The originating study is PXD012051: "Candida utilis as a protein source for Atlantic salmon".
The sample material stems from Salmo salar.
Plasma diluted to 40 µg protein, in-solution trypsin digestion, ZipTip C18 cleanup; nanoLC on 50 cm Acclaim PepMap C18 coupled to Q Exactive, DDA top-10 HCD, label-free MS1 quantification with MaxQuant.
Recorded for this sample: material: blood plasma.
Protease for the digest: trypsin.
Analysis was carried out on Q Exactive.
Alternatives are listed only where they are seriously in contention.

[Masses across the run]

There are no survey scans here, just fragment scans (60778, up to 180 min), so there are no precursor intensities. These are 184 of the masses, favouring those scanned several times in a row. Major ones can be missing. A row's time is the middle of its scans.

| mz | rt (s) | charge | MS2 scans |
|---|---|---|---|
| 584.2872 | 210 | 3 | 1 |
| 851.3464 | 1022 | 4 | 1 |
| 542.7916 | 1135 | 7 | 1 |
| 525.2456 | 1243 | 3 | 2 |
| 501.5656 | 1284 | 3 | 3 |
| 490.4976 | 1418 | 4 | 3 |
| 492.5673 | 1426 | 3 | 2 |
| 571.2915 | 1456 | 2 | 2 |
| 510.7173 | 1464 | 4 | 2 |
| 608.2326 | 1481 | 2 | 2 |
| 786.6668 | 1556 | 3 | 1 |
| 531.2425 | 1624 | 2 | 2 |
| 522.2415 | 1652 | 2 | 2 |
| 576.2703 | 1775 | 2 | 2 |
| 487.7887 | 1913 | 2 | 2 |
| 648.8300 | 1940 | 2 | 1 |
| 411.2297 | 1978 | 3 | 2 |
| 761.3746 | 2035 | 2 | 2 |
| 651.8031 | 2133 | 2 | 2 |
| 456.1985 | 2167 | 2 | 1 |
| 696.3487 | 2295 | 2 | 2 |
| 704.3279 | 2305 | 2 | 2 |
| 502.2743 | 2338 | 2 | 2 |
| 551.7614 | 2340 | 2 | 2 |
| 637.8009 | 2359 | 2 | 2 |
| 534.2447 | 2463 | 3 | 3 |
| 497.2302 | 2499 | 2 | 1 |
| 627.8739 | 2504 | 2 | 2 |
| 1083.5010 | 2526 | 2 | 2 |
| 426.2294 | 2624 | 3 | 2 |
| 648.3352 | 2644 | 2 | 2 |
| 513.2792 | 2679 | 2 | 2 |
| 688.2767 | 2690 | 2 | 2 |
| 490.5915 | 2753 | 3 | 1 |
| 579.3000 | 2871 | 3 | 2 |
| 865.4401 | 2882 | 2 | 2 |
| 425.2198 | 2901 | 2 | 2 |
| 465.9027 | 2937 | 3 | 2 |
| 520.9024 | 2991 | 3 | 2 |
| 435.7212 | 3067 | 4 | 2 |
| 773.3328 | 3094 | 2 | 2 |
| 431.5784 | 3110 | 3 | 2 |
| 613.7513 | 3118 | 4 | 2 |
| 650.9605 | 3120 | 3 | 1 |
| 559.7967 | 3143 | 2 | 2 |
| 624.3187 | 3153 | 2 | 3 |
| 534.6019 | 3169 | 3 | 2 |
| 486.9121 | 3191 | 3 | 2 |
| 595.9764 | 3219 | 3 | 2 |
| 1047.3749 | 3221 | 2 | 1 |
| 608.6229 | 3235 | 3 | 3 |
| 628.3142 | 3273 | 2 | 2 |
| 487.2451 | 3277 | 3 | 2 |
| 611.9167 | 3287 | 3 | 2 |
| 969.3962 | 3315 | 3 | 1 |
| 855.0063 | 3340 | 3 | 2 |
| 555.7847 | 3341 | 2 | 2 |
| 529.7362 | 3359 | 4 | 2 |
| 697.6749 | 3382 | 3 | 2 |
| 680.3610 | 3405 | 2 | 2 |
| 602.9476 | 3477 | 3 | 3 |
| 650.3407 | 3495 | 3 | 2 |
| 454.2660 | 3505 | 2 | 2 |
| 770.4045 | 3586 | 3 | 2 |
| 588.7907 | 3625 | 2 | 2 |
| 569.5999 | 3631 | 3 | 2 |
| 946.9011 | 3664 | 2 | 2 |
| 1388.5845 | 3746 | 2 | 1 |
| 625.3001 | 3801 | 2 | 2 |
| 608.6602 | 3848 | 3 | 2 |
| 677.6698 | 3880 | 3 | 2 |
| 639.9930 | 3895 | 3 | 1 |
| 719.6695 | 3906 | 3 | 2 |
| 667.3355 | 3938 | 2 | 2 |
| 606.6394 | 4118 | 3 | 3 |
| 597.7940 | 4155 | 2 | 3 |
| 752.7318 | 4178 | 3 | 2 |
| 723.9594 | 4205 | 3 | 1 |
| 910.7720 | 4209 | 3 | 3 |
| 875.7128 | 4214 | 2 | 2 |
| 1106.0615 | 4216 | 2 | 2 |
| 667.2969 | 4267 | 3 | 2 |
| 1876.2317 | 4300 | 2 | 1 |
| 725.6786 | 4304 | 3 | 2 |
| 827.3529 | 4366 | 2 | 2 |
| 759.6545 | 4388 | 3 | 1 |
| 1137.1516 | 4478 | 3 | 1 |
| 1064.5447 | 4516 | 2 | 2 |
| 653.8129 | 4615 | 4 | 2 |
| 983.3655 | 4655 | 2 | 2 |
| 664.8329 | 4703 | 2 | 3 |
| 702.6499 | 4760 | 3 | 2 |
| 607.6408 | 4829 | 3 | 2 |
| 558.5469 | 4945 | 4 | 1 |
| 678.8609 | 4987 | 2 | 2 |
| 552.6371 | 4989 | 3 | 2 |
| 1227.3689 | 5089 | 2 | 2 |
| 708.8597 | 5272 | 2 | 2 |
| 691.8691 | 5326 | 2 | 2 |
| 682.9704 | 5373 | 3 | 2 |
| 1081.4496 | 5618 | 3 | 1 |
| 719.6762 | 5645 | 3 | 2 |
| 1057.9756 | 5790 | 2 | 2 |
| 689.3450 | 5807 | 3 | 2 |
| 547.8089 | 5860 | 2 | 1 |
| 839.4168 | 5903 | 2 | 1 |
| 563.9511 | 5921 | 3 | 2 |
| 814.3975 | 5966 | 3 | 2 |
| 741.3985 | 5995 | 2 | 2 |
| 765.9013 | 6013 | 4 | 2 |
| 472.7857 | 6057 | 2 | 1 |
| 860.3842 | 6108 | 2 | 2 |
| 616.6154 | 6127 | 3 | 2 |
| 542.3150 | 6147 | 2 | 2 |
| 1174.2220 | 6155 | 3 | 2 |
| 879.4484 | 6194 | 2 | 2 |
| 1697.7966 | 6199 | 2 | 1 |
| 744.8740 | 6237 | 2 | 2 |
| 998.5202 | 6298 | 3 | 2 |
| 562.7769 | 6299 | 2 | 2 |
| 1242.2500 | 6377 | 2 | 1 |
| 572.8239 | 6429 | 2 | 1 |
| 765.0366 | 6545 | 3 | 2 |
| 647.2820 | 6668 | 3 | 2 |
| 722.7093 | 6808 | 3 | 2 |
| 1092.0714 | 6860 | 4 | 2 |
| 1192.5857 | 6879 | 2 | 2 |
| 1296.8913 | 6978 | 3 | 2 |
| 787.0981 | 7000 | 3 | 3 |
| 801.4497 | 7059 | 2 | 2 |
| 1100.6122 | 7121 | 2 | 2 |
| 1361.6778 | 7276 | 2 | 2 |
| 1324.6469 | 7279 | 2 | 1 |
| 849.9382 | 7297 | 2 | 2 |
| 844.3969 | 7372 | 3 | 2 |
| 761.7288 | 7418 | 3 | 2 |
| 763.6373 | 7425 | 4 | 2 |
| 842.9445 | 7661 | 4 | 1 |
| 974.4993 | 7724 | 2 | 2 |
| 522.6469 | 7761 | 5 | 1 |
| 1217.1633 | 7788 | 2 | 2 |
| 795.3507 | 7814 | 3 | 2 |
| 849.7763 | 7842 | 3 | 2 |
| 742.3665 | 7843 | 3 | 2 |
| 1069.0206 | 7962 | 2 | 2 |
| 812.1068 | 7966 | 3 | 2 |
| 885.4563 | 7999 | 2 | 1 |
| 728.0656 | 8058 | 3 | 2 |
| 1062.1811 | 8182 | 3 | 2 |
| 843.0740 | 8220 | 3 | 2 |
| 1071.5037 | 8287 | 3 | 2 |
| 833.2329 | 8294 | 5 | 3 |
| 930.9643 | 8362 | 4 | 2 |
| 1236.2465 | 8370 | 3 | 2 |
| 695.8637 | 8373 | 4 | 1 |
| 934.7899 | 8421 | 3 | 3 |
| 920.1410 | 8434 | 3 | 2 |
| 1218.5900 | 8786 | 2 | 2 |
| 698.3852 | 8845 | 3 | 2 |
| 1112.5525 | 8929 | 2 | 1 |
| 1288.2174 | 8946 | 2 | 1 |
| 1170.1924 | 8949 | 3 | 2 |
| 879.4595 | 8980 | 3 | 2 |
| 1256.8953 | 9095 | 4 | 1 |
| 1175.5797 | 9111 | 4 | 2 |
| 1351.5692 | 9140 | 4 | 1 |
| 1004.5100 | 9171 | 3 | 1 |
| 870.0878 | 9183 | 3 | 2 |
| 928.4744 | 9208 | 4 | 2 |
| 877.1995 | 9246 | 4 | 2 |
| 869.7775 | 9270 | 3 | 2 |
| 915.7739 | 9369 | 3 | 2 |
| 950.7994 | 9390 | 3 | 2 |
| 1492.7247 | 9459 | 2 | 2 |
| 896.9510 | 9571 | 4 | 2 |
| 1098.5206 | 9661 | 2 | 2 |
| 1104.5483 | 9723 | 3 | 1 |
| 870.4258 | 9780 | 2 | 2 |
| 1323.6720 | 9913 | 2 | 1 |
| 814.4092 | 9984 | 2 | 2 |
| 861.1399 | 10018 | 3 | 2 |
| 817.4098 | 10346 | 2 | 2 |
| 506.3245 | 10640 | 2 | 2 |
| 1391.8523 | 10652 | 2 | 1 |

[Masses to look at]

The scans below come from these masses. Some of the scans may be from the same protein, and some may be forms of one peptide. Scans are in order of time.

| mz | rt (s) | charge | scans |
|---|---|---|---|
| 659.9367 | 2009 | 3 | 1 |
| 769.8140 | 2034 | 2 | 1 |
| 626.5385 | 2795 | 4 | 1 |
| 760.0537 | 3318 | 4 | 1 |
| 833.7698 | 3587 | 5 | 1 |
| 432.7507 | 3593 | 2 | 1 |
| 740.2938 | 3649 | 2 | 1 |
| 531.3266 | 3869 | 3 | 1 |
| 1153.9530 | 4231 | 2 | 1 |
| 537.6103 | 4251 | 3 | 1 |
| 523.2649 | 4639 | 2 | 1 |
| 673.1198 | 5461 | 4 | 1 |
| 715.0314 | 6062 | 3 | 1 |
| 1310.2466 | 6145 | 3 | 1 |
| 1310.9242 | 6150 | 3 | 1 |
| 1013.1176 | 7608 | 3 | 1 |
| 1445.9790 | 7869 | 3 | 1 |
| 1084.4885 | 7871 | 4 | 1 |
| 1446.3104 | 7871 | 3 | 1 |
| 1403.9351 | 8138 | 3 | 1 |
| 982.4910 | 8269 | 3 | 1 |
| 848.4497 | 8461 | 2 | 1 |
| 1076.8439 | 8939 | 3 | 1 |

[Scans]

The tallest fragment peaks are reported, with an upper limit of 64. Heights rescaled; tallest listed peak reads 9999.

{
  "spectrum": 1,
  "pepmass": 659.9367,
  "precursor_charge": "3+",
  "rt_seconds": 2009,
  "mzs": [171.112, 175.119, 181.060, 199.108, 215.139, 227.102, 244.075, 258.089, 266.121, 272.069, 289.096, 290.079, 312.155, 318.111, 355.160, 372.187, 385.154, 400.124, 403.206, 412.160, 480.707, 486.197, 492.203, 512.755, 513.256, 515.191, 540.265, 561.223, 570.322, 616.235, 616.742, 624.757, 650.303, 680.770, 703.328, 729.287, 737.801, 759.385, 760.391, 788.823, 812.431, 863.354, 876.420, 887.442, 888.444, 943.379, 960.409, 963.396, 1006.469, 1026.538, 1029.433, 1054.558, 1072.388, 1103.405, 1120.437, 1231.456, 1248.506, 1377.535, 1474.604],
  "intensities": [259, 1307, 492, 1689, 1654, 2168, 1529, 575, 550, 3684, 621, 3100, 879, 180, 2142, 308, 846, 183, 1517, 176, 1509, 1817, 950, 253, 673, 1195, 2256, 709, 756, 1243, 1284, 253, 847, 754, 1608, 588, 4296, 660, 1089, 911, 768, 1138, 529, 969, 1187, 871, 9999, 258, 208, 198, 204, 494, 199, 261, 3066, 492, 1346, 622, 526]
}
Candidates: {"EC(cam)ITPEQC(cam)PC(cam)YHNNR": 0.99}
Source protein: von Willebrand factor (vwf, A0ABM3CDC4)
Peak annotations: 171.112 is int. TP-CO, 175.119 is y1, 199.108 is int. TP, 215.139 is int. IT, 227.102 is int. PE, 258.089 is int. C(cam)P, 272.069 is b2-H2O, 289.096 is int. QC(cam), 290.079 is b2, 355.160 is int. PEQ, 385.154 is b3-H2O, 403.206 is y3, 480.707 is y7²⁺, 486.197 is b4-H2O, 515.191 is int. PEQC(cam), 540.265 is y4, 616.235 is y9-NH3²⁺, 616.742 is y9-NH3²⁺ isotope, 624.757 is y9²⁺, 680.770 is y10-NH3²⁺, 703.328 is y5, 729.287 is y11-NH3²⁺, 737.801 is y11²⁺, 863.354 is y6, 943.379 is y7-NH3, 960.409 is y7, 1103.405 is y8-NH3, 1120.437 is y8, 1231.456 is y9-NH3, 1248.506 is y9, 1377.535 is y10, 1474.604 is y11

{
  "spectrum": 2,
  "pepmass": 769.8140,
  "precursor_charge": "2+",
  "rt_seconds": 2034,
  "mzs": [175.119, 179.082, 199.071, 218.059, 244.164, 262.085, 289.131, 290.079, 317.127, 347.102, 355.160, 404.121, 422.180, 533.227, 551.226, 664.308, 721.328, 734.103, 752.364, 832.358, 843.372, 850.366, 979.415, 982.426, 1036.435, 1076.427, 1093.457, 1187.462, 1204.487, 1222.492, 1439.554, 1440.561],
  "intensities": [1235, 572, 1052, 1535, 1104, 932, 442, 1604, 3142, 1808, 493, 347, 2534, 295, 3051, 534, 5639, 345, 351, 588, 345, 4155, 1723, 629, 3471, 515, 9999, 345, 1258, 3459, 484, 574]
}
Candidates: {"VGC(cam)EGGEEGLEC(cam)SR": 0.99}
Source protein: von Willebrand factor (vwf, A0ABM3CDC4)
Peak annotations: 175.119 is y1, 218.059 is int. GC(cam), 262.085 is int. C(cam)E-CO, 289.131 is a3, 290.079 is int. C(cam)E, 317.127 is b3, 347.102 is int. GC(cam)E, 404.121 is int. GC(cam)EG, 422.180 is y3, 551.226 is y4, 664.308 is y5, 721.328 is y6, 832.358 is y7-H2O, 850.366 is y7, 979.415 is y8, 1036.435 is y9, 1076.427 is y10-NH3, 1093.457 is y10, 1204.487 is y11-H2O, 1222.492 is y11, 1439.554 is y13, 1440.561 is y13 isotope

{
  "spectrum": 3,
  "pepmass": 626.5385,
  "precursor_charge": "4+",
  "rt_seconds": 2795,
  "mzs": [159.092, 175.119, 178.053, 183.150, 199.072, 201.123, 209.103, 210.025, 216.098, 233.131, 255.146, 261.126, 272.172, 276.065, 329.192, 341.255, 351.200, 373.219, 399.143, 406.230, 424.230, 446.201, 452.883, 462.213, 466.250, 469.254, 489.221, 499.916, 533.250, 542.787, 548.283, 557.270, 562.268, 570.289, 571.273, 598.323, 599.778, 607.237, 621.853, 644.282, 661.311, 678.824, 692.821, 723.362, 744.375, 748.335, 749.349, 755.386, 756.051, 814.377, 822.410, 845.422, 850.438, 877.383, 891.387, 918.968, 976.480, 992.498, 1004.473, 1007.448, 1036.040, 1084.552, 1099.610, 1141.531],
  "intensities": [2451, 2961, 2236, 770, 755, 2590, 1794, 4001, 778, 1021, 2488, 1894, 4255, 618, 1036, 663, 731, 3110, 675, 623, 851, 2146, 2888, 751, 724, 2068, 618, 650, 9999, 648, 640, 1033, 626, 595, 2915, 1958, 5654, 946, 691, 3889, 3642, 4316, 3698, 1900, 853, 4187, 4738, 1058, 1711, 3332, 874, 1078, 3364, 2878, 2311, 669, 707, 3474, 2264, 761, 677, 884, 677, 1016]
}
Candidates: {"TC(cam)HAHGQVLHGWLEESQC(cam)TPR": 0.99}
Source protein: von Willebrand factor (vwf, A0ABM3CDC4)
Peak annotations: 159.092 is immonium W, 175.119 is y1, 209.103 is int. HA, 216.098 is int. SQ, 255.146 is y2-NH3, 272.172 is y2, 373.219 is y3, 399.143 is b3, 446.201 is b8²⁺, 462.213 is b12³⁺, 499.916 is b13³⁺, 533.250 is y4, 562.268 is b10-H2O²⁺, 571.273 is b10²⁺, 599.778 is b11²⁺, 607.237 is b5, 644.282 is y5-NH3, 661.311 is y5, 692.821 is b12²⁺, 748.335 is y6, 749.349 is b13²⁺, 877.383 is y7, 891.387 is b8, 976.480 is a9, 1004.473 is b9, 1141.531 is b10

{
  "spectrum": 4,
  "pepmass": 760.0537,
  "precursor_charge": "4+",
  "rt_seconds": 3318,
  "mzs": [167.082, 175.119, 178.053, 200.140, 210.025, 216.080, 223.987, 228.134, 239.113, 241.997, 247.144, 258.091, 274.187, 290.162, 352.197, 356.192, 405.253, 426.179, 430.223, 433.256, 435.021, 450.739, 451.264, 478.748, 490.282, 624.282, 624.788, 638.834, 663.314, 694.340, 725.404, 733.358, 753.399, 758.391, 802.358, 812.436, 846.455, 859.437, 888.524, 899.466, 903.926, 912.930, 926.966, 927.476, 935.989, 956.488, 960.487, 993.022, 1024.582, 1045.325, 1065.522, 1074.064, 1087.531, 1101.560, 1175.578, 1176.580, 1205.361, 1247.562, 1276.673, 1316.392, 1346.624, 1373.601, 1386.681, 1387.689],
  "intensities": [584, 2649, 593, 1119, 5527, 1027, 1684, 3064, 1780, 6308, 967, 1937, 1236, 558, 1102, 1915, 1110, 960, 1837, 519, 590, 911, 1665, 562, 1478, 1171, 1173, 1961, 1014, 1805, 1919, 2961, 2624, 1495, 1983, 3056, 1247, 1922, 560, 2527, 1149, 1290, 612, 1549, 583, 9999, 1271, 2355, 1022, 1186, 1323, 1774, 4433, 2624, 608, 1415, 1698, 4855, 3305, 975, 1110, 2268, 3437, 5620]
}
Candidates: {"VQDNC(cam)GC(cam)HWDC(cam)PC(cam)VC(cam)MGSSTNHVVR picked at isotope +2": 0.85}
Source protein: von Willebrand factor (vwf, A0ABM3CDC4)
Peak annotations: 175.119 is y1, 200.140 is a2, 228.134 is b2, 247.144 is y4-NH3²⁺, 274.187 is y2, 478.748 is y9²⁺, 624.282 is y11²⁺, 624.788 is y11²⁺ isotope, 725.404 is y6, 802.358 is y14²⁺, 812.436 is y7, 899.466 is y8, 956.488 is y9, 1087.531 is y10, 1247.562 is y11, 1346.624 is y12

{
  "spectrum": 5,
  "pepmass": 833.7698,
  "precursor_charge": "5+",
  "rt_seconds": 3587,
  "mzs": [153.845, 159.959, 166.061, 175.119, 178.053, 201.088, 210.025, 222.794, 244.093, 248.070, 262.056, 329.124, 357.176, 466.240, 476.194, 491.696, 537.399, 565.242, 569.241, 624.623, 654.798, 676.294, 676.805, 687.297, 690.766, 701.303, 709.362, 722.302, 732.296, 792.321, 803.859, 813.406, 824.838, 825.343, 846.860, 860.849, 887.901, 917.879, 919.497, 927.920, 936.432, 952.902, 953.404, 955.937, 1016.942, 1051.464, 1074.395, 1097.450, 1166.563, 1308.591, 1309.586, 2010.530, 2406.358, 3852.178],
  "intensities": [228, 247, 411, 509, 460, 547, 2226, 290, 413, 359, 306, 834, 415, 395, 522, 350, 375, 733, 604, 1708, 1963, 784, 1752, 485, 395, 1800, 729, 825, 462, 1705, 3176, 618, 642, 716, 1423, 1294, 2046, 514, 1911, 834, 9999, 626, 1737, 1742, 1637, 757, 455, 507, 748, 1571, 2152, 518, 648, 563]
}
Candidates: {"C(cam)SC(cam)THQQDTHTNLHIAQC(cam)VPPVC(cam)DHSC(cam)PLGSVYQR picked at isotope +2": 0.85}
Source protein: von Willebrand factor (vwf, A0ABM3CDC4)
Peak annotations: 175.119 is y1, 244.093 is int. QD, 248.070 is b2, 466.240 is y3, 569.241 is int. PPVC(cam)D, 624.623 is y16³⁺, 709.362 is y6, 792.321 is b13²⁺, 860.849 is b14²⁺, 887.901 is y15²⁺, 919.497 is y8, 927.920 is y16-NH3²⁺, 936.432 is y16²⁺, 952.902 is b16²⁺, 953.404 is b16²⁺ isotope, 1016.942 is b17²⁺, 1166.563 is y10

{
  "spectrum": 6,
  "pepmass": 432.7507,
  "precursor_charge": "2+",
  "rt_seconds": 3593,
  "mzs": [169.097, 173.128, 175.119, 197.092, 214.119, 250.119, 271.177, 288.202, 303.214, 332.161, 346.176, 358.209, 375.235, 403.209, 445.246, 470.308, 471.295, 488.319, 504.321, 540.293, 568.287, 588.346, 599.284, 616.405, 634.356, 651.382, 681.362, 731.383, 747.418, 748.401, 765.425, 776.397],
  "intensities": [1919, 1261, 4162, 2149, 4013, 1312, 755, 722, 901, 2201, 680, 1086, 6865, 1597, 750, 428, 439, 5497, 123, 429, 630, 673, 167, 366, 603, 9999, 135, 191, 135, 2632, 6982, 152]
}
Candidates: {"VNYLSLR": 0.99}
Source protein: von Willebrand factor (vwf, A0ABM3CDC4)
Peak annotations: 175.119 is y1, 197.092 is b2-NH3, 214.119 is b2, 271.177 is y2-NH3, 288.202 is y2, 358.209 is y3-NH3, 375.235 is y3, 470.308 is y4-H2O, 471.295 is y4-NH3, 488.319 is y4, 634.356 is y5-NH3, 651.382 is y5, 747.418 is y6-H2O, 748.401 is y6-NH3, 765.425 is y6

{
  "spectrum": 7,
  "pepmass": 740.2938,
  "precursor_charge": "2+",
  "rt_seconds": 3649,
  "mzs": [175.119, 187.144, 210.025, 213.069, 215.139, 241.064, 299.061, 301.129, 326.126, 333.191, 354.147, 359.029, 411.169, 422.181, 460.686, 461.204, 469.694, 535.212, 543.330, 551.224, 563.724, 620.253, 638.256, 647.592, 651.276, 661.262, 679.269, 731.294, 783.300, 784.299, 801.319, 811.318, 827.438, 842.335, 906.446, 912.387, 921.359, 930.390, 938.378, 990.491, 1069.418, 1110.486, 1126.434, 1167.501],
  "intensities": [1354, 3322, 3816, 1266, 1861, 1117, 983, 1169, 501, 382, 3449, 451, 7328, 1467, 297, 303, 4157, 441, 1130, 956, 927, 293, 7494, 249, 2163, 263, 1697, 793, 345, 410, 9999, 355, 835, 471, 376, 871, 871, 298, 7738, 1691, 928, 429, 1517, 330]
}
Candidates: {"C(pyrocam)PIGMHYSEC(cam)SR": 0.75}
Source protein: von Willebrand factor (vwf, A0ABM3CDC4), if the peptide is right
Peak annotations: 175.119 is y1, 213.069 is a2, 241.064 is b2, 301.129 is int. HY, 326.126 is int. GMH, 354.147 is b3, 411.169 is b4, 422.181 is y3, 460.686 is y7-H2O²⁺, 469.694 is y7²⁺, 535.212 is y8²⁺, 551.224 is y4, 563.724 is y9²⁺, 638.256 is y5, 651.276 is a6, 661.262 is b6-H2O, 679.269 is b6, 731.294 is precursor-H2O²⁺, 784.299 is y6-NH3, 801.319 is y6, 842.335 is b7, 921.359 is y7-NH3, 938.378 is y7, 1069.418 is y8, 1126.434 is y9

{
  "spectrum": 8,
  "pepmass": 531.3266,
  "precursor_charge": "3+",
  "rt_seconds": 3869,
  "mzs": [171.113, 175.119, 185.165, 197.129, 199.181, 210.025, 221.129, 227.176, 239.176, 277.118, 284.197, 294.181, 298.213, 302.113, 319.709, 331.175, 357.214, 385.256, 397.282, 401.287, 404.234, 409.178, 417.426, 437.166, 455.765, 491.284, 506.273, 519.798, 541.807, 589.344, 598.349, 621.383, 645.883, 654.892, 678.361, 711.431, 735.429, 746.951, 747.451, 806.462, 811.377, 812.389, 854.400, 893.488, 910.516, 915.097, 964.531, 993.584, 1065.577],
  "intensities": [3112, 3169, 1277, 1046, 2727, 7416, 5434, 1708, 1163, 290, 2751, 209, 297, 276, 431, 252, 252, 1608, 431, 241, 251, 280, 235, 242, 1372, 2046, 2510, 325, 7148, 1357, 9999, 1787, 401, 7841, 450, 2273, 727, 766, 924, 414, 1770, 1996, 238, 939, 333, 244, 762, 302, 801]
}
Candidates: {"VAIILTASANPRPLR": 0.99}
Source protein: von Willebrand factor (vwf, A0ABM3CDC4)
Peak annotations: 171.113 is b2, 175.119 is y1, 199.181 is int. II-CO, 227.176 is int. II, 284.197 is b3, 298.213 is int. AII, 319.709 is y5²⁺, 385.256 is y3, 397.282 is b4, 455.765 is y8²⁺, 491.284 is y9²⁺, 541.807 is y10²⁺, 589.344 is y11-H2O²⁺, 598.349 is y11²⁺, 621.383 is y5-NH3, 645.883 is y12-H2O²⁺, 654.892 is y12²⁺, 711.431 is y13²⁺, 735.429 is y6-NH3, 746.951 is y14²⁺, 747.451 is y14²⁺ isotope, 806.462 is y7-NH3, 893.488 is y8-NH3, 910.516 is y8, 964.531 is y9-NH3, 1065.577 is y10-NH3

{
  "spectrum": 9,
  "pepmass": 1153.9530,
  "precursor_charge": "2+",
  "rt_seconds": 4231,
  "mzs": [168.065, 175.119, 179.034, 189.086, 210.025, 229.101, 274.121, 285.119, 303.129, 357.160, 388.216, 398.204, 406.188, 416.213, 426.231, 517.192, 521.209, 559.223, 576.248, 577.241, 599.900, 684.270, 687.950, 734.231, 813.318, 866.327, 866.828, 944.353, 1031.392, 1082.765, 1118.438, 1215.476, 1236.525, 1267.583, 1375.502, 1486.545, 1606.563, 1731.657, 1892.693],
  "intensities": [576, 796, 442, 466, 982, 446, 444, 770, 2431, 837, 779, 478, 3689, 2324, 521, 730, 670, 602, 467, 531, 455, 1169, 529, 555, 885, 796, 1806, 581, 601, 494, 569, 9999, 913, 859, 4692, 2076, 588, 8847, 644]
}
Candidates: {"STNLC(cam)PMQC(cam)PSSMEYDAC(cam)R": 0.99}
Source protein: von Willebrand factor (vwf, A0ABM3CDC4)
Peak annotations: 175.119 is y1, 189.086 is b2, 229.101 is int. PM, 274.121 is int. LC(cam), 285.119 is b3-H2O, 303.129 is b3, 357.160 is int. PMQ, 388.216 is a4, 398.204 is b4-H2O, 406.188 is y3, 416.213 is b4, 517.192 is int. C(cam)PMQ, 521.209 is y4, 559.223 is b5-NH3, 576.248 is b5, 684.270 is y5, 813.318 is y6, 866.327 is y14²⁺, 944.353 is y7, 1031.392 is y8, 1118.438 is y9, 1215.476 is y10, 1375.502 is y11, 1486.545 is y12-NH3, 1731.657 is y14

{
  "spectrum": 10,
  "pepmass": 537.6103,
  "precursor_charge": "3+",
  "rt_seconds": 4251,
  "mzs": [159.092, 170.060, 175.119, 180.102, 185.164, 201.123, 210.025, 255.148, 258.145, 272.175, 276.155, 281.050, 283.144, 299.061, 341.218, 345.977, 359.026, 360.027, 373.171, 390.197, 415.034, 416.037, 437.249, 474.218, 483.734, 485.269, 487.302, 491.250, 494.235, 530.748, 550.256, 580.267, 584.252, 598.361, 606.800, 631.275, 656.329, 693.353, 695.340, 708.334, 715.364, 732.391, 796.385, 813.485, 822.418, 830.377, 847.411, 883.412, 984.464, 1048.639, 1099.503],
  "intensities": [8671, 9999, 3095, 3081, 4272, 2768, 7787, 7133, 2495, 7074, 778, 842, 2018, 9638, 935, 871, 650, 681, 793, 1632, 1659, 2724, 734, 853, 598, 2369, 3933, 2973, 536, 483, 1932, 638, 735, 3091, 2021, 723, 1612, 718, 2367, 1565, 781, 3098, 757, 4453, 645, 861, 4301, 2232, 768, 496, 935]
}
Candidates: {"WLVLDHN(deam)QITNEK": 0.98}
Source protein: Lumican (lum, A0A1S3N0Y4)
Peak annotations: 159.092 is immonium W, 258.145 is y2-H2O, 272.175 is a2, 276.155 is y2, 373.171 is y3-NH3, 390.197 is y3, 474.218 is y4-NH3, 483.734 is y8-H2O²⁺, 491.250 is y4, 494.235 is int. HN(deam)QI, 550.256 is y9²⁺, 606.800 is y10²⁺, 656.329 is y11²⁺, 715.364 is y6-NH3, 732.391 is y6, 830.377 is y7-NH3, 847.411 is y7, 984.464 is y8, 1099.503 is y9

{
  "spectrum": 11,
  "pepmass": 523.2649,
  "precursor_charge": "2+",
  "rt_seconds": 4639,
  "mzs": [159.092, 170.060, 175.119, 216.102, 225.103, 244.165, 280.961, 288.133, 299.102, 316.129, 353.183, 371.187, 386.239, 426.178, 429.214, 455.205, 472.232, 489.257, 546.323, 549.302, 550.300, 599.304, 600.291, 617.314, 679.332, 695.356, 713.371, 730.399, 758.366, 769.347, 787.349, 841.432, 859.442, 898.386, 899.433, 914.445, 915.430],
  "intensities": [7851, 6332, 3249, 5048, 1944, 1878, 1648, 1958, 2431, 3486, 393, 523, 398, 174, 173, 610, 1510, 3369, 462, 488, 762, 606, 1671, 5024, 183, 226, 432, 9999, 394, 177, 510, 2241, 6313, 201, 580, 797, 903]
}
Candidates: {"WEIQWQR": 0.99}
Source protein: von Willebrand factor (vwf, A0ABM3CDC4)
Peak annotations: 159.092 is immonium W, 175.119 is y1, 288.133 is a2, 316.129 is b2, 429.214 is b3, 472.232 is y3-NH3, 489.257 is y3, 599.304 is y4-H2O, 600.291 is y4-NH3, 617.314 is y4, 713.371 is y5-NH3, 730.399 is y5, 841.432 is y6-H2O, 859.442 is y6

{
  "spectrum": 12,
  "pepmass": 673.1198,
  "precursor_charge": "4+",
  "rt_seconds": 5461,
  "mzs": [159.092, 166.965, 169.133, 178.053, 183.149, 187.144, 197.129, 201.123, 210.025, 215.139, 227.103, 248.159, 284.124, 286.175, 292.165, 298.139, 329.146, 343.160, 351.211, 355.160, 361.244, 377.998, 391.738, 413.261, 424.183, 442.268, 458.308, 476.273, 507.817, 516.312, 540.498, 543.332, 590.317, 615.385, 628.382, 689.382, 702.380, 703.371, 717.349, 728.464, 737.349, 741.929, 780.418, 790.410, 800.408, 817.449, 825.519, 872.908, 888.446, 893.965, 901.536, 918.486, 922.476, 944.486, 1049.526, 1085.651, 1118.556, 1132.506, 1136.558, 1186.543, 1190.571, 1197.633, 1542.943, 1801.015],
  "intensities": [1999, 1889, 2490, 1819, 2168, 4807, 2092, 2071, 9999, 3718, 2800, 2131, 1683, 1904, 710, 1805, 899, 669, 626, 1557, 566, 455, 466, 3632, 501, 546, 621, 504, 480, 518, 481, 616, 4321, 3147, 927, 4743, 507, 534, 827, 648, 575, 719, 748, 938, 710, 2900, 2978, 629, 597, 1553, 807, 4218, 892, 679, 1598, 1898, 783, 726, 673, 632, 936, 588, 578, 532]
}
Candidates: {"KKDITTLTLALGPEASMTQVNDITK picked at isotope +1": 0.99}
Source protein: von Willebrand factor (vwf, A0ABM3CDC4)
Peak annotations: 248.159 is y2, 284.124 is int. GPE, 286.175 is int. TLA, 298.139 is int. PEA, 329.146 is int. VND, 343.160 is int. NDI, 355.160 is int. GPEA, 361.244 is y3, 391.738 is b7-H2O²⁺, 442.268 is b8-H2O²⁺, 476.273 is y4, 507.817 is b9²⁺, 543.332 is b10²⁺, 590.317 is y5, 628.382 is b12²⁺, 689.382 is y6, 717.349 is y13²⁺, 737.349 is y14-NH3²⁺, 800.408 is y7-NH3, 817.449 is y7, 901.536 is b8, 918.486 is y8, 1049.526 is y9, 1085.651 is b10, 1118.556 is y10-H2O, 1136.558 is y10, 1190.571 is y11-NH3

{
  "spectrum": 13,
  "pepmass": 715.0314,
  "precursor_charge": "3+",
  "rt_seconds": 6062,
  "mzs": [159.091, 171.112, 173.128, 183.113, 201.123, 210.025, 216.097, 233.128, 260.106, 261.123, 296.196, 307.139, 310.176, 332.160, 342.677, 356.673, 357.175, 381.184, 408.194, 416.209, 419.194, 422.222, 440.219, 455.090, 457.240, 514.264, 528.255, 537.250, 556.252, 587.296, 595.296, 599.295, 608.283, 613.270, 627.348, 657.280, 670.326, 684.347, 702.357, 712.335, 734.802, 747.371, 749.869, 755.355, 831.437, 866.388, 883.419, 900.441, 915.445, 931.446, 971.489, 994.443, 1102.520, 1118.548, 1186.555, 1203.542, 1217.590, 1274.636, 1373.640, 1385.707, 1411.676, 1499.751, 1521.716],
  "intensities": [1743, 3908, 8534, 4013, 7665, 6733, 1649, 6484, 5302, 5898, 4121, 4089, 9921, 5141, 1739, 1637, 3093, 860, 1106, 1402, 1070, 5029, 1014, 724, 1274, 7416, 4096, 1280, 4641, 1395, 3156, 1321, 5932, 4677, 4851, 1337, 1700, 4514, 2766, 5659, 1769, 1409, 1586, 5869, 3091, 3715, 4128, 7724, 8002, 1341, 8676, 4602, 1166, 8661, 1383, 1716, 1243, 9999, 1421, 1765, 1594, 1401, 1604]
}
Candidates: {"LSLPYASHGVFAGSELGFYK": 0.99}
Source protein: von Willebrand factor (vwf, A0ABM3CDC4)
Peak annotations: 171.112 is int. LG, 173.128 is a2, 183.113 is b2-H2O, 201.123 is b2, 216.097 is int. AGS, 233.128 is int. PY-CO, 261.123 is int. PY, 296.196 is b3-H2O, 310.176 is y2, 332.160 is int. PYA, 381.184 is int. SHGV, 419.194 is int. PYAS, 422.222 is y7²⁺, 440.219 is y3-NH3, 457.240 is y3, 514.264 is y4, 556.252 is int. PYASH, 613.270 is int. PYASHG, 627.348 is y5, 749.869 is y14²⁺, 883.419 is y8-NH3, 900.441 is y8, 915.445 is y17²⁺, 971.489 is y9, 1118.548 is y10, 1274.636 is y12, 1411.676 is y13

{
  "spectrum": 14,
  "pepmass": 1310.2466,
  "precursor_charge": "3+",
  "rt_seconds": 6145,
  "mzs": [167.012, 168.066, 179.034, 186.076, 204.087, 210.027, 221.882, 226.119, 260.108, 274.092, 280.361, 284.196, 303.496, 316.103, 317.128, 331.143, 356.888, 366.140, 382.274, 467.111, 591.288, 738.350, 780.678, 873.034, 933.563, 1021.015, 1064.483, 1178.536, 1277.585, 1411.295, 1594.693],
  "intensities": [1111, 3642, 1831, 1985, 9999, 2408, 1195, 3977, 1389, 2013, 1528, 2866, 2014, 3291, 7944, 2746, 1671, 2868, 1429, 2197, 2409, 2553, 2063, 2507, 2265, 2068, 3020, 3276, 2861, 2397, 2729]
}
Candidates: {"VC(cam)GLC(cam)GNYDGNVNNDLLSSNNQLEVDSTHFGNSWK picked at isotope +1": 0.25, "VC(cam)GLC(cam)GNYDGNVNNDLLSSNN(deam)QLEVDSTHFGNSWK": 0.05, "VC(cam)GLC(cam)GNYDGNVNN(deam)DLLSSNNQLEVDSTHFGNSWK": 0.05, "VC(cam)GLC(cam)GN(deam)YDGNVNNDLLSSNNQLEVDSTHFGNSWK": 0.05}
A deamidated peptide is hard to tell from a heavier isotope of the unmodified one.
Source protein: von Willebrand factor (vwf, A0ABM3CDC4), if the peptide is right
Peak annotations under the best match: 260.108 is b2, 317.128 is b3, 331.143 is int. C(cam)GL, 591.288 is y5, 738.350 is y6, 1178.536 is y10, 1277.585 is y11

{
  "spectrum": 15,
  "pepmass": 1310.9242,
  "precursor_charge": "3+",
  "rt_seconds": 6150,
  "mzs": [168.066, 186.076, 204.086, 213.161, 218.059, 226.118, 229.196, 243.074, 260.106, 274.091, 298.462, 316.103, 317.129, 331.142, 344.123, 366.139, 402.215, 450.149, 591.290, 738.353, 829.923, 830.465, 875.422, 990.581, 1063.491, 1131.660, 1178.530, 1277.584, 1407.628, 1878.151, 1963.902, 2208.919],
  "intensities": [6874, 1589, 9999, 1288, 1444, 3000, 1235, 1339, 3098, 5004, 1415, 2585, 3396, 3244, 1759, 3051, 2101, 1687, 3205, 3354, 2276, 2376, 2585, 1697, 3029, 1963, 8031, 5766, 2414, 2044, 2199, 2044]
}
Candidates: {"VC(cam)GLC(cam)GNYDGNVNNDLLSSNNQLEVDSTHFGNSWK picked at isotope +3": 0.45}
Source protein: von Willebrand factor (vwf, A0ABM3CDC4), if the peptide is right
Peak annotations: 260.106 is b2, 317.129 is b3, 331.142 is int. C(cam)GL, 344.123 is int. NND, 402.215 is y3-H2O, 591.290 is y5, 738.353 is y6, 875.422 is y7, 1063.491 is y9, 1178.530 is y10, 1277.584 is y11

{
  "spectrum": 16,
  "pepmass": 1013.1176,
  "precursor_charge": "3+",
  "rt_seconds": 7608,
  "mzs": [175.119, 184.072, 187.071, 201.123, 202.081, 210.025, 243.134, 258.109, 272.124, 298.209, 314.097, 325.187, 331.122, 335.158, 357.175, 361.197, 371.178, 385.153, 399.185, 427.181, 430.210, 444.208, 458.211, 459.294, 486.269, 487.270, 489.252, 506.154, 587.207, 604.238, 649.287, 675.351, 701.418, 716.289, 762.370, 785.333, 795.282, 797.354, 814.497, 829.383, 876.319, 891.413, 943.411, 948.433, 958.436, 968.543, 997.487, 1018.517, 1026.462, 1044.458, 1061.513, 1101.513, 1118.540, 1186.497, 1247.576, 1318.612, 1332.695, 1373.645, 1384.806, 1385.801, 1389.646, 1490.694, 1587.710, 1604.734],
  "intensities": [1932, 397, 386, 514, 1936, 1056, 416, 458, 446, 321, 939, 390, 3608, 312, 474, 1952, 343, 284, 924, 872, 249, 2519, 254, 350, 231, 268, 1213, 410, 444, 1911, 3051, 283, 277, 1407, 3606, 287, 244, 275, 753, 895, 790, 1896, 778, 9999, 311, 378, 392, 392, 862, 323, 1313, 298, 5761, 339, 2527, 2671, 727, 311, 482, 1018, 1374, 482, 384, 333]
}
Candidates: {"SNELC(cam)PLSC(cam)EELNTAAEGLGELC(cam)QWR picked at isotope +1": 0.85, "SNELC(cam)PLSC(cam)EELN(deam)TAAEGLGELC(cam)QWR": 0.15}
A deamidated peptide is hard to tell from a heavier isotope of the unmodified one.
Source protein: von Willebrand factor (vwf, A0ABM3CDC4)
Peak annotations under the best match: 175.119 is y1, 184.072 is b2-H2O, 187.071 is int. EG, 201.123 is int. LS, 202.081 is b2, 243.134 is int. EL, 258.109 is int. AEG, 272.124 is int. AAE, 314.097 is b3-NH3, 331.122 is b3, 357.175 is int. NEL, 361.197 is y2, 427.181 is b4-NH3, 444.208 is b4, 489.252 is y3, 506.154 is int. SC(cam)EE, 587.207 is b5-NH3, 604.238 is b5, 649.287 is y4, 716.289 is int. PLSC(cam)EE, 762.370 is y5, 797.354 is b7-NH3, 891.413 is y6, 948.433 is y7, 1061.513 is y8, 1101.513 is y9-NH3, 1118.540 is y9, 1247.576 is y10, 1318.612 is y11, 1389.646 is y12, 1490.694 is y13, 1587.710 is y14-NH3, 1604.734 is y14

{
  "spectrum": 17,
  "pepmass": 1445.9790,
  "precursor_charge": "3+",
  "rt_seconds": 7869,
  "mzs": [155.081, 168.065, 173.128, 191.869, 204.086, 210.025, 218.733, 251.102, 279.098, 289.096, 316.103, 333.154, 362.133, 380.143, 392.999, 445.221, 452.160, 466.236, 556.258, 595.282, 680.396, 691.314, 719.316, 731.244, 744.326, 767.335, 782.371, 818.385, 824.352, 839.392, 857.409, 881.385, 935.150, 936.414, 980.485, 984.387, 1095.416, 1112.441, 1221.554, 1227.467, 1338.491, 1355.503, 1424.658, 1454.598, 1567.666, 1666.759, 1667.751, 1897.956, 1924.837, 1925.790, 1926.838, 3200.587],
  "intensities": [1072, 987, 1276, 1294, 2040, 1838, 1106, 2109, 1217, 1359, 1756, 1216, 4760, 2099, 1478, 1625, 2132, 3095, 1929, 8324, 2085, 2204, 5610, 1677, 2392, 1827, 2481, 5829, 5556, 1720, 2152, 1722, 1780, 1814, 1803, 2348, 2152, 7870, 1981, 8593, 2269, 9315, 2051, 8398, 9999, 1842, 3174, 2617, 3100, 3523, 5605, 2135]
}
Candidates: {"TVGEGHYITFDGFQYSFPGLC(cam)QYVLVQDQC(cam)GGDEGSFR picked at isotope +2": 0.80}
Source protein: von Willebrand factor (vwf, A0ABM3CDC4), if the peptide is right
Peak annotations: 155.081 is int. PG, 173.128 is a2, 251.102 is int. YS, 289.096 is int. C(cam)Q, 333.154 is int. GFQ, 452.160 is int. C(cam)QY, 466.236 is y4, 556.258 is int. PGLC(cam)Q, 595.282 is y5, 719.316 is int. PGLC(cam)QY, 744.326 is b7, 767.335 is y7, 824.352 is y8, 839.392 is b8-H2O, 857.409 is b8, 984.387 is y9, 1095.416 is y10-NH3, 1112.441 is y10, 1227.467 is y11, 1338.491 is y12-NH3, 1355.503 is y12, 1424.658 is b13, 1454.598 is y13, 1567.666 is y14, 1666.759 is y15, 1667.751 is y15 isotope

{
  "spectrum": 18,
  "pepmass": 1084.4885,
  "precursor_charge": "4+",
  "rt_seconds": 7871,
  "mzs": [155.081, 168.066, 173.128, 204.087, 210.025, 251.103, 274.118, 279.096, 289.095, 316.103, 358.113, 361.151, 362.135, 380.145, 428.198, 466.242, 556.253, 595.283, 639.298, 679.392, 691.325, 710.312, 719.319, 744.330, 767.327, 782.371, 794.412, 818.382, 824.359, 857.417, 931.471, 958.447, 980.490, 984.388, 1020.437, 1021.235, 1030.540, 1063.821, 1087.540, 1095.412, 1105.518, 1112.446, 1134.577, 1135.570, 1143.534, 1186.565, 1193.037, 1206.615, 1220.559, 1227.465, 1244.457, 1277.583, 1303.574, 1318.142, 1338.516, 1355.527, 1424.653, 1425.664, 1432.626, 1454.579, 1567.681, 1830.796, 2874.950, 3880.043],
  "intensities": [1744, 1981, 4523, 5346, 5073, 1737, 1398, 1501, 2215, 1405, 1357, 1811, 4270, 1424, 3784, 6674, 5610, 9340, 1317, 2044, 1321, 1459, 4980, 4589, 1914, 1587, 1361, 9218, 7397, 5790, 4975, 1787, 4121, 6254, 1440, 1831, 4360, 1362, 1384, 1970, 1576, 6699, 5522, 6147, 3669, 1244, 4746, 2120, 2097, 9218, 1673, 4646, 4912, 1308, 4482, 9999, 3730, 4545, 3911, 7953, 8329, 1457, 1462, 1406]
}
Candidates: {"TVGEGHYITFDGFQYSFPGLC(cam)QYVLVQDQC(cam)GGDEGSFR picked at isotope +1": 0.98}
Source protein: von Willebrand factor (vwf, A0ABM3CDC4)
Peak annotations: 155.081 is int. PG, 173.128 is a2, 251.103 is int. YS, 289.095 is int. C(cam)Q, 428.198 is int. PGLC(cam), 466.242 is y4, 556.253 is int. PGLC(cam)Q, 595.283 is y5, 639.298 is b12²⁺, 710.312 is y6, 719.319 is int. PGLC(cam)QY, 744.330 is b7, 767.327 is y7, 824.359 is y8, 857.417 is b8, 984.388 is y9, 1095.412 is y10-NH3, 1105.518 is b10, 1112.446 is y10, 1193.037 is y21²⁺, 1220.559 is b11, 1227.465 is y11, 1277.583 is b12, 1338.516 is y12-NH3, 1355.527 is y12, 1424.653 is b13, 1425.664 is b13 isotope, 1454.579 is y13, 1567.681 is y14

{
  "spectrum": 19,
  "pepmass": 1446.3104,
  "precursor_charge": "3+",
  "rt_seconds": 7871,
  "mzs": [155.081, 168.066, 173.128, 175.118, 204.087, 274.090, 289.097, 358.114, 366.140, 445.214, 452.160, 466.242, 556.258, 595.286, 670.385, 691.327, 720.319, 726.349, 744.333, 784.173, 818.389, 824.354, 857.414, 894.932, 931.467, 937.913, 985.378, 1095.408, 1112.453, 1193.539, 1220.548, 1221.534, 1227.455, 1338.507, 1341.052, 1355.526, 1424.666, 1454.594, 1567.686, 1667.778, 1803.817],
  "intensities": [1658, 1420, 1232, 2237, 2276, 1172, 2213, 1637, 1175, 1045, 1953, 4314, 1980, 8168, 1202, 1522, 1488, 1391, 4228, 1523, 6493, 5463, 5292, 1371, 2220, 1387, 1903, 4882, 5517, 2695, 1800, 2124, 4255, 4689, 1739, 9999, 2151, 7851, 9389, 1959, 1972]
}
Candidates: {"TVGEGHYITFDGFQYSFPGLC(cam)Q(deam)YVLVQDQC(cam)GGDEGSFR picked at isotope +2": 0.50, "TVGEGHYITFDGFQYSFPGLC(cam)QYVLVQDQC(cam)GGDEGSFR picked at isotope +3": 0.30, "TVGEGHYITFDGFQ(deam)YSFPGLC(cam)QYVLVQDQC(cam)GGDEGSFR picked at isotope +2": 0.10}
A deamidated peptide is hard to tell from a heavier isotope of the unmodified one.
Source protein: von Willebrand factor (vwf, A0ABM3CDC4)
Peak annotations under the best match: 155.081 is int. PG, 173.128 is a2, 175.118 is y1, 289.097 is int. QC(cam), 466.242 is y4, 595.286 is y5, 744.333 is b7, 824.354 is y8, 857.414 is b8, 1095.408 is y10-NH3, 1112.453 is y10, 1193.539 is y21²⁺, 1220.548 is b11, 1227.455 is y11, 1338.507 is y12-NH3, 1355.526 is y12, 1424.666 is b13, 1454.594 is y13, 1567.686 is y14, 1667.778 is b29-NH3²⁺

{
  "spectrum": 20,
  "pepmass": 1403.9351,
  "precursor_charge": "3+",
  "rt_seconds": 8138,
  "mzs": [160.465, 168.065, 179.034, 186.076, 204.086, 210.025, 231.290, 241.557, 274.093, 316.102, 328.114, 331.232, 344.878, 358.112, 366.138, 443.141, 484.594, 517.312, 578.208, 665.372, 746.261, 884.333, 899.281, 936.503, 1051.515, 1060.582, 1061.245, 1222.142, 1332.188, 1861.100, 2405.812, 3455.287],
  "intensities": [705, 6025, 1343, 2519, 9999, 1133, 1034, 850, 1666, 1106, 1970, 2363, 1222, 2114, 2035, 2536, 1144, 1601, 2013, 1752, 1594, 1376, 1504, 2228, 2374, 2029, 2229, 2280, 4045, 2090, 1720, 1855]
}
Candidates: {"TC(cam)GLC(cam)GNFNTVPDDDYTAQEGFLTDDSYDFANSWALK picked at isotope +2": 0.55}
Source protein: von Willebrand factor (vwf, A0ABM3CDC4), if the peptide is right
Peak annotations: 331.232 is y3, 517.312 is y4, 746.261 is b7-NH3, 936.503 is y8, 1051.515 is y9

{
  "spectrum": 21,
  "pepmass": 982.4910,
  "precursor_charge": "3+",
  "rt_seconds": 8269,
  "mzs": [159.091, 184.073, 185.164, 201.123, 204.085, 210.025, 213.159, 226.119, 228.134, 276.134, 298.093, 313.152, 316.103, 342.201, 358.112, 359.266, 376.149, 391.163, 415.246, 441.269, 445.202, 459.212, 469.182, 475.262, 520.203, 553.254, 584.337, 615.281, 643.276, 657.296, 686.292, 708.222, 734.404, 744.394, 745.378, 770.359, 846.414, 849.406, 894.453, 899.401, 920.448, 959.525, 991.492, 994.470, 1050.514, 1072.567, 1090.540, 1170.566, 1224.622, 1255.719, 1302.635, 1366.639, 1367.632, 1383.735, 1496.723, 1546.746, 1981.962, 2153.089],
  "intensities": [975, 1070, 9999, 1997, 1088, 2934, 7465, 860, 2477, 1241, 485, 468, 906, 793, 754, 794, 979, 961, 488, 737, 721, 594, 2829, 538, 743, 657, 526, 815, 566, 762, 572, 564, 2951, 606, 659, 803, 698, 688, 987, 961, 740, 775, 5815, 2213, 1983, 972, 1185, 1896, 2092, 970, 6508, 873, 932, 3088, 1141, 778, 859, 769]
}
Candidates: {"VLLDFQELFDVEGHPDVPC(cam)PYDVLK picked at isotope +1": 0.90}
Source protein: Mannan-binding lectin serine protease 2 isoform X1 (masp2, A0A1S3MEE3)
Peak annotations: 185.164 is a2, 213.159 is b2, 276.134 is int. FQ, 342.201 is int. LLD, 359.266 is y3, 376.149 is int. PYD, 391.163 is int. DFQ, 441.269 is b4, 520.203 is int. DFQE, 734.404 is y6, 894.453 is y7, 920.448 is y16²⁺, 991.492 is y8, 1050.514 is y18²⁺, 1072.567 is y9-H2O, 1090.540 is y9, 1170.566 is y20-NH3²⁺, 1302.635 is y11, 1366.639 is y23²⁺, 1496.723 is y13

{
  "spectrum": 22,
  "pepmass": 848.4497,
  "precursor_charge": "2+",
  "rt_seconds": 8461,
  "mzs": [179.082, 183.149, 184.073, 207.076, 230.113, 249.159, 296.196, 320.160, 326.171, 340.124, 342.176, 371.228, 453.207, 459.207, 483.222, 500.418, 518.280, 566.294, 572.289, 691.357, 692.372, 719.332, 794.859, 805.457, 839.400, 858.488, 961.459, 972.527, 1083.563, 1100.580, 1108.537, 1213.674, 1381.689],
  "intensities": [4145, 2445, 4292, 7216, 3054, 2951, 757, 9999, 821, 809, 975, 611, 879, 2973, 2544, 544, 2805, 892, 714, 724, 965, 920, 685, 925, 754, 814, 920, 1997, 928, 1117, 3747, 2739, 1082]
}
Candidates: {"(carb)-YLYLQNNLIEEIK": 0.90}
Source protein: Lumican (lum, A0A1S3N0Y4)
Peak annotations: 179.082 is a1, 207.076 is b1, 320.160 is b2, 342.176 is int. NNL, 371.228 is y3-H2O, 483.222 is b3, 518.280 is y4, 858.488 is y7, 972.527 is y8, 1083.563 is y9-NH3, 1100.580 is y9, 1213.674 is y10

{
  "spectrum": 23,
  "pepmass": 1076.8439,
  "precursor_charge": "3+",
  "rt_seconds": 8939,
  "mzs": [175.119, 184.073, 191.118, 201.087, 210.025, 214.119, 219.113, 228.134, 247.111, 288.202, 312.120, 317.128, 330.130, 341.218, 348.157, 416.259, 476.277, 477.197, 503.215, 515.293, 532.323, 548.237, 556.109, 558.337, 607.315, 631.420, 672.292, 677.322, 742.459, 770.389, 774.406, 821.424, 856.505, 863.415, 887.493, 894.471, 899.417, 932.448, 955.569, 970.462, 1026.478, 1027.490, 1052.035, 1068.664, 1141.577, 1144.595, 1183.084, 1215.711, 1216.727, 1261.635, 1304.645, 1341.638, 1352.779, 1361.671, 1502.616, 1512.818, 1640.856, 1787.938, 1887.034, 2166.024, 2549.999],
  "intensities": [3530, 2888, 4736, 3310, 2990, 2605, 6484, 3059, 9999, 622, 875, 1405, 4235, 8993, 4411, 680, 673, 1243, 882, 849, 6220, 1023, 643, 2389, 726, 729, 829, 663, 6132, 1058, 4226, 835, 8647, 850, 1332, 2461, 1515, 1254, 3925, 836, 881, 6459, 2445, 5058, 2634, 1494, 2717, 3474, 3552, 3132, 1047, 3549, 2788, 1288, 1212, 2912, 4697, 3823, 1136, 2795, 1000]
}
Candidates: {"FAEEAC(cam)GVMMSEVFGAC(cam)HFLVNPLPFLR": 0.99}
Source protein: von Willebrand factor (vwf, A0ABM3CDC4)
Peak annotations: 175.119 is y1, 191.118 is a2, 201.087 is int. AE, 214.119 is int. VN, 219.113 is b2, 288.202 is y2, 312.120 is int. AEE-H2O, 317.128 is int. C(cam)GV, 330.130 is int. AEE, 348.157 is b3, 477.197 is b4, 515.293 is y4-NH3, 532.323 is y4, 548.237 is b5, 742.459 is y6, 856.505 is y7, 894.471 is y15²⁺, 955.569 is y8, 1052.035 is y18²⁺, 1068.664 is y9, 1183.084 is y20²⁺, 1215.711 is y10, 1352.779 is y11, 1512.818 is y12, 1640.856 is y14, 1787.938 is y15

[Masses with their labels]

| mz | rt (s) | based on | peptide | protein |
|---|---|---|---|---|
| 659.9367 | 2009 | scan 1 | EC(cam)ITPEQC(cam)PC(cam)YHNNR | vwf |
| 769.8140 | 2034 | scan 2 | VGC(cam)EGGEEGLEC(cam)SR | vwf |
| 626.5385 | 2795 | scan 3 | TC(cam)HAHGQVLHGWLEESQC(cam)TPR | vwf |
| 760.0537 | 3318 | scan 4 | VQDNC(cam)GC(cam)HWDC(cam)PC(cam)VC(cam)MGSSTNHVVR picked at isotope +2 | vwf |
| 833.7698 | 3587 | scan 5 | C(cam)SC(cam)THQQDTHTNLHIAQC(cam)VPPVC(cam)DHSC(cam)PLGSVYQR picked at isotope +2 | vwf |
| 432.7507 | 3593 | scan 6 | VNYLSLR | vwf |
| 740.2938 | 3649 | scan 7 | C(pyrocam)PIGMHYSEC(cam)SR (uncertain) | vwf, if the peptide is right |
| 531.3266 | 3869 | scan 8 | VAIILTASANPRPLR | vwf |
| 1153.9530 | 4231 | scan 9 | STNLC(cam)PMQC(cam)PSSMEYDAC(cam)R | vwf |
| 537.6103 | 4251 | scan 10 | WLVLDHN(deam)QITNEK | lum |
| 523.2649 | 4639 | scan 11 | WEIQWQR | vwf |
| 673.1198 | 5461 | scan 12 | KKDITTLTLALGPEASMTQVNDITK picked at isotope +1 | vwf |
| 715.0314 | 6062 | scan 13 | LSLPYASHGVFAGSELGFYK | vwf |
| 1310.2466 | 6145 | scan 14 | VC(cam)GLC(cam)GNYDGNVNNDLLSSNNQLEVDSTHFGNSWK picked at isotope +1 (only a guess) | vwf, if the peptide is right |
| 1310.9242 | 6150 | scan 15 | VC(cam)GLC(cam)GNYDGNVNNDLLSSNNQLEVDSTHFGNSWK picked at isotope +3 (only a guess) | vwf, if the peptide is right |
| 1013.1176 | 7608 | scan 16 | SNELC(cam)PLSC(cam)EELNTAAEGLGELC(cam)QWR picked at isotope +1 | vwf |
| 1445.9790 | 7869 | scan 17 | TVGEGHYITFDGFQYSFPGLC(cam)QYVLVQDQC(cam)GGDEGSFR picked at isotope +2 (uncertain) | vwf, if the peptide is right |
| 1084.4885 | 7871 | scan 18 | TVGEGHYITFDGFQYSFPGLC(cam)QYVLVQDQC(cam)GGDEGSFR picked at isotope +1 | vwf |
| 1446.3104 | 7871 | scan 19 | TVGEGHYITFDGFQYSFPGLC(cam)Q(deam)YVLVQDQC(cam)GGDEGSFR picked at isotope +2 (uncertain) | vwf |
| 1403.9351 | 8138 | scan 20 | TC(cam)GLC(cam)GNFNTVPDDDYTAQEGFLTDDSYDFANSWALK picked at isotope +2 (uncertain) | vwf, if the peptide is right |
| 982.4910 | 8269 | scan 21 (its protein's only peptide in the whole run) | VLLDFQELFDVEGHPDVPC(cam)PYDVLK picked at isotope +1 | masp2 (rests on one peptide) |
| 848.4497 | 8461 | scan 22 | (carb)-YLYLQNNLIEEIK | lum |
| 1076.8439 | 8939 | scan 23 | FAEEAC(cam)GVMMSEVFGAC(cam)HFLVNPLPFLR | vwf |

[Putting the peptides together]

- Scans 1, 2, 3, 4, 5, 6, 8, 9, 11, 12, 13, 16, 18, 19 and 23: 14 peptides of von Willebrand factor (vwf, A0ABM3CDC4). These scans cover residues 104-123, 273-293, 578-605, 776-789, 819-833, 868-905, 1116-1141, 1370-1384, 1392-1416, 1583-1589, 1995-2019, 2157-2163, 2259-2277 and 2527-2561 of its 2891 residues. Scans 7, 14, 15, 17 and 20 may belong here too.
- Scans 10 and 22: 2 peptides of Lumican (lum, A0A1S3N0Y4). These scans cover residues 89-101 and 114-126 of its 360 residues.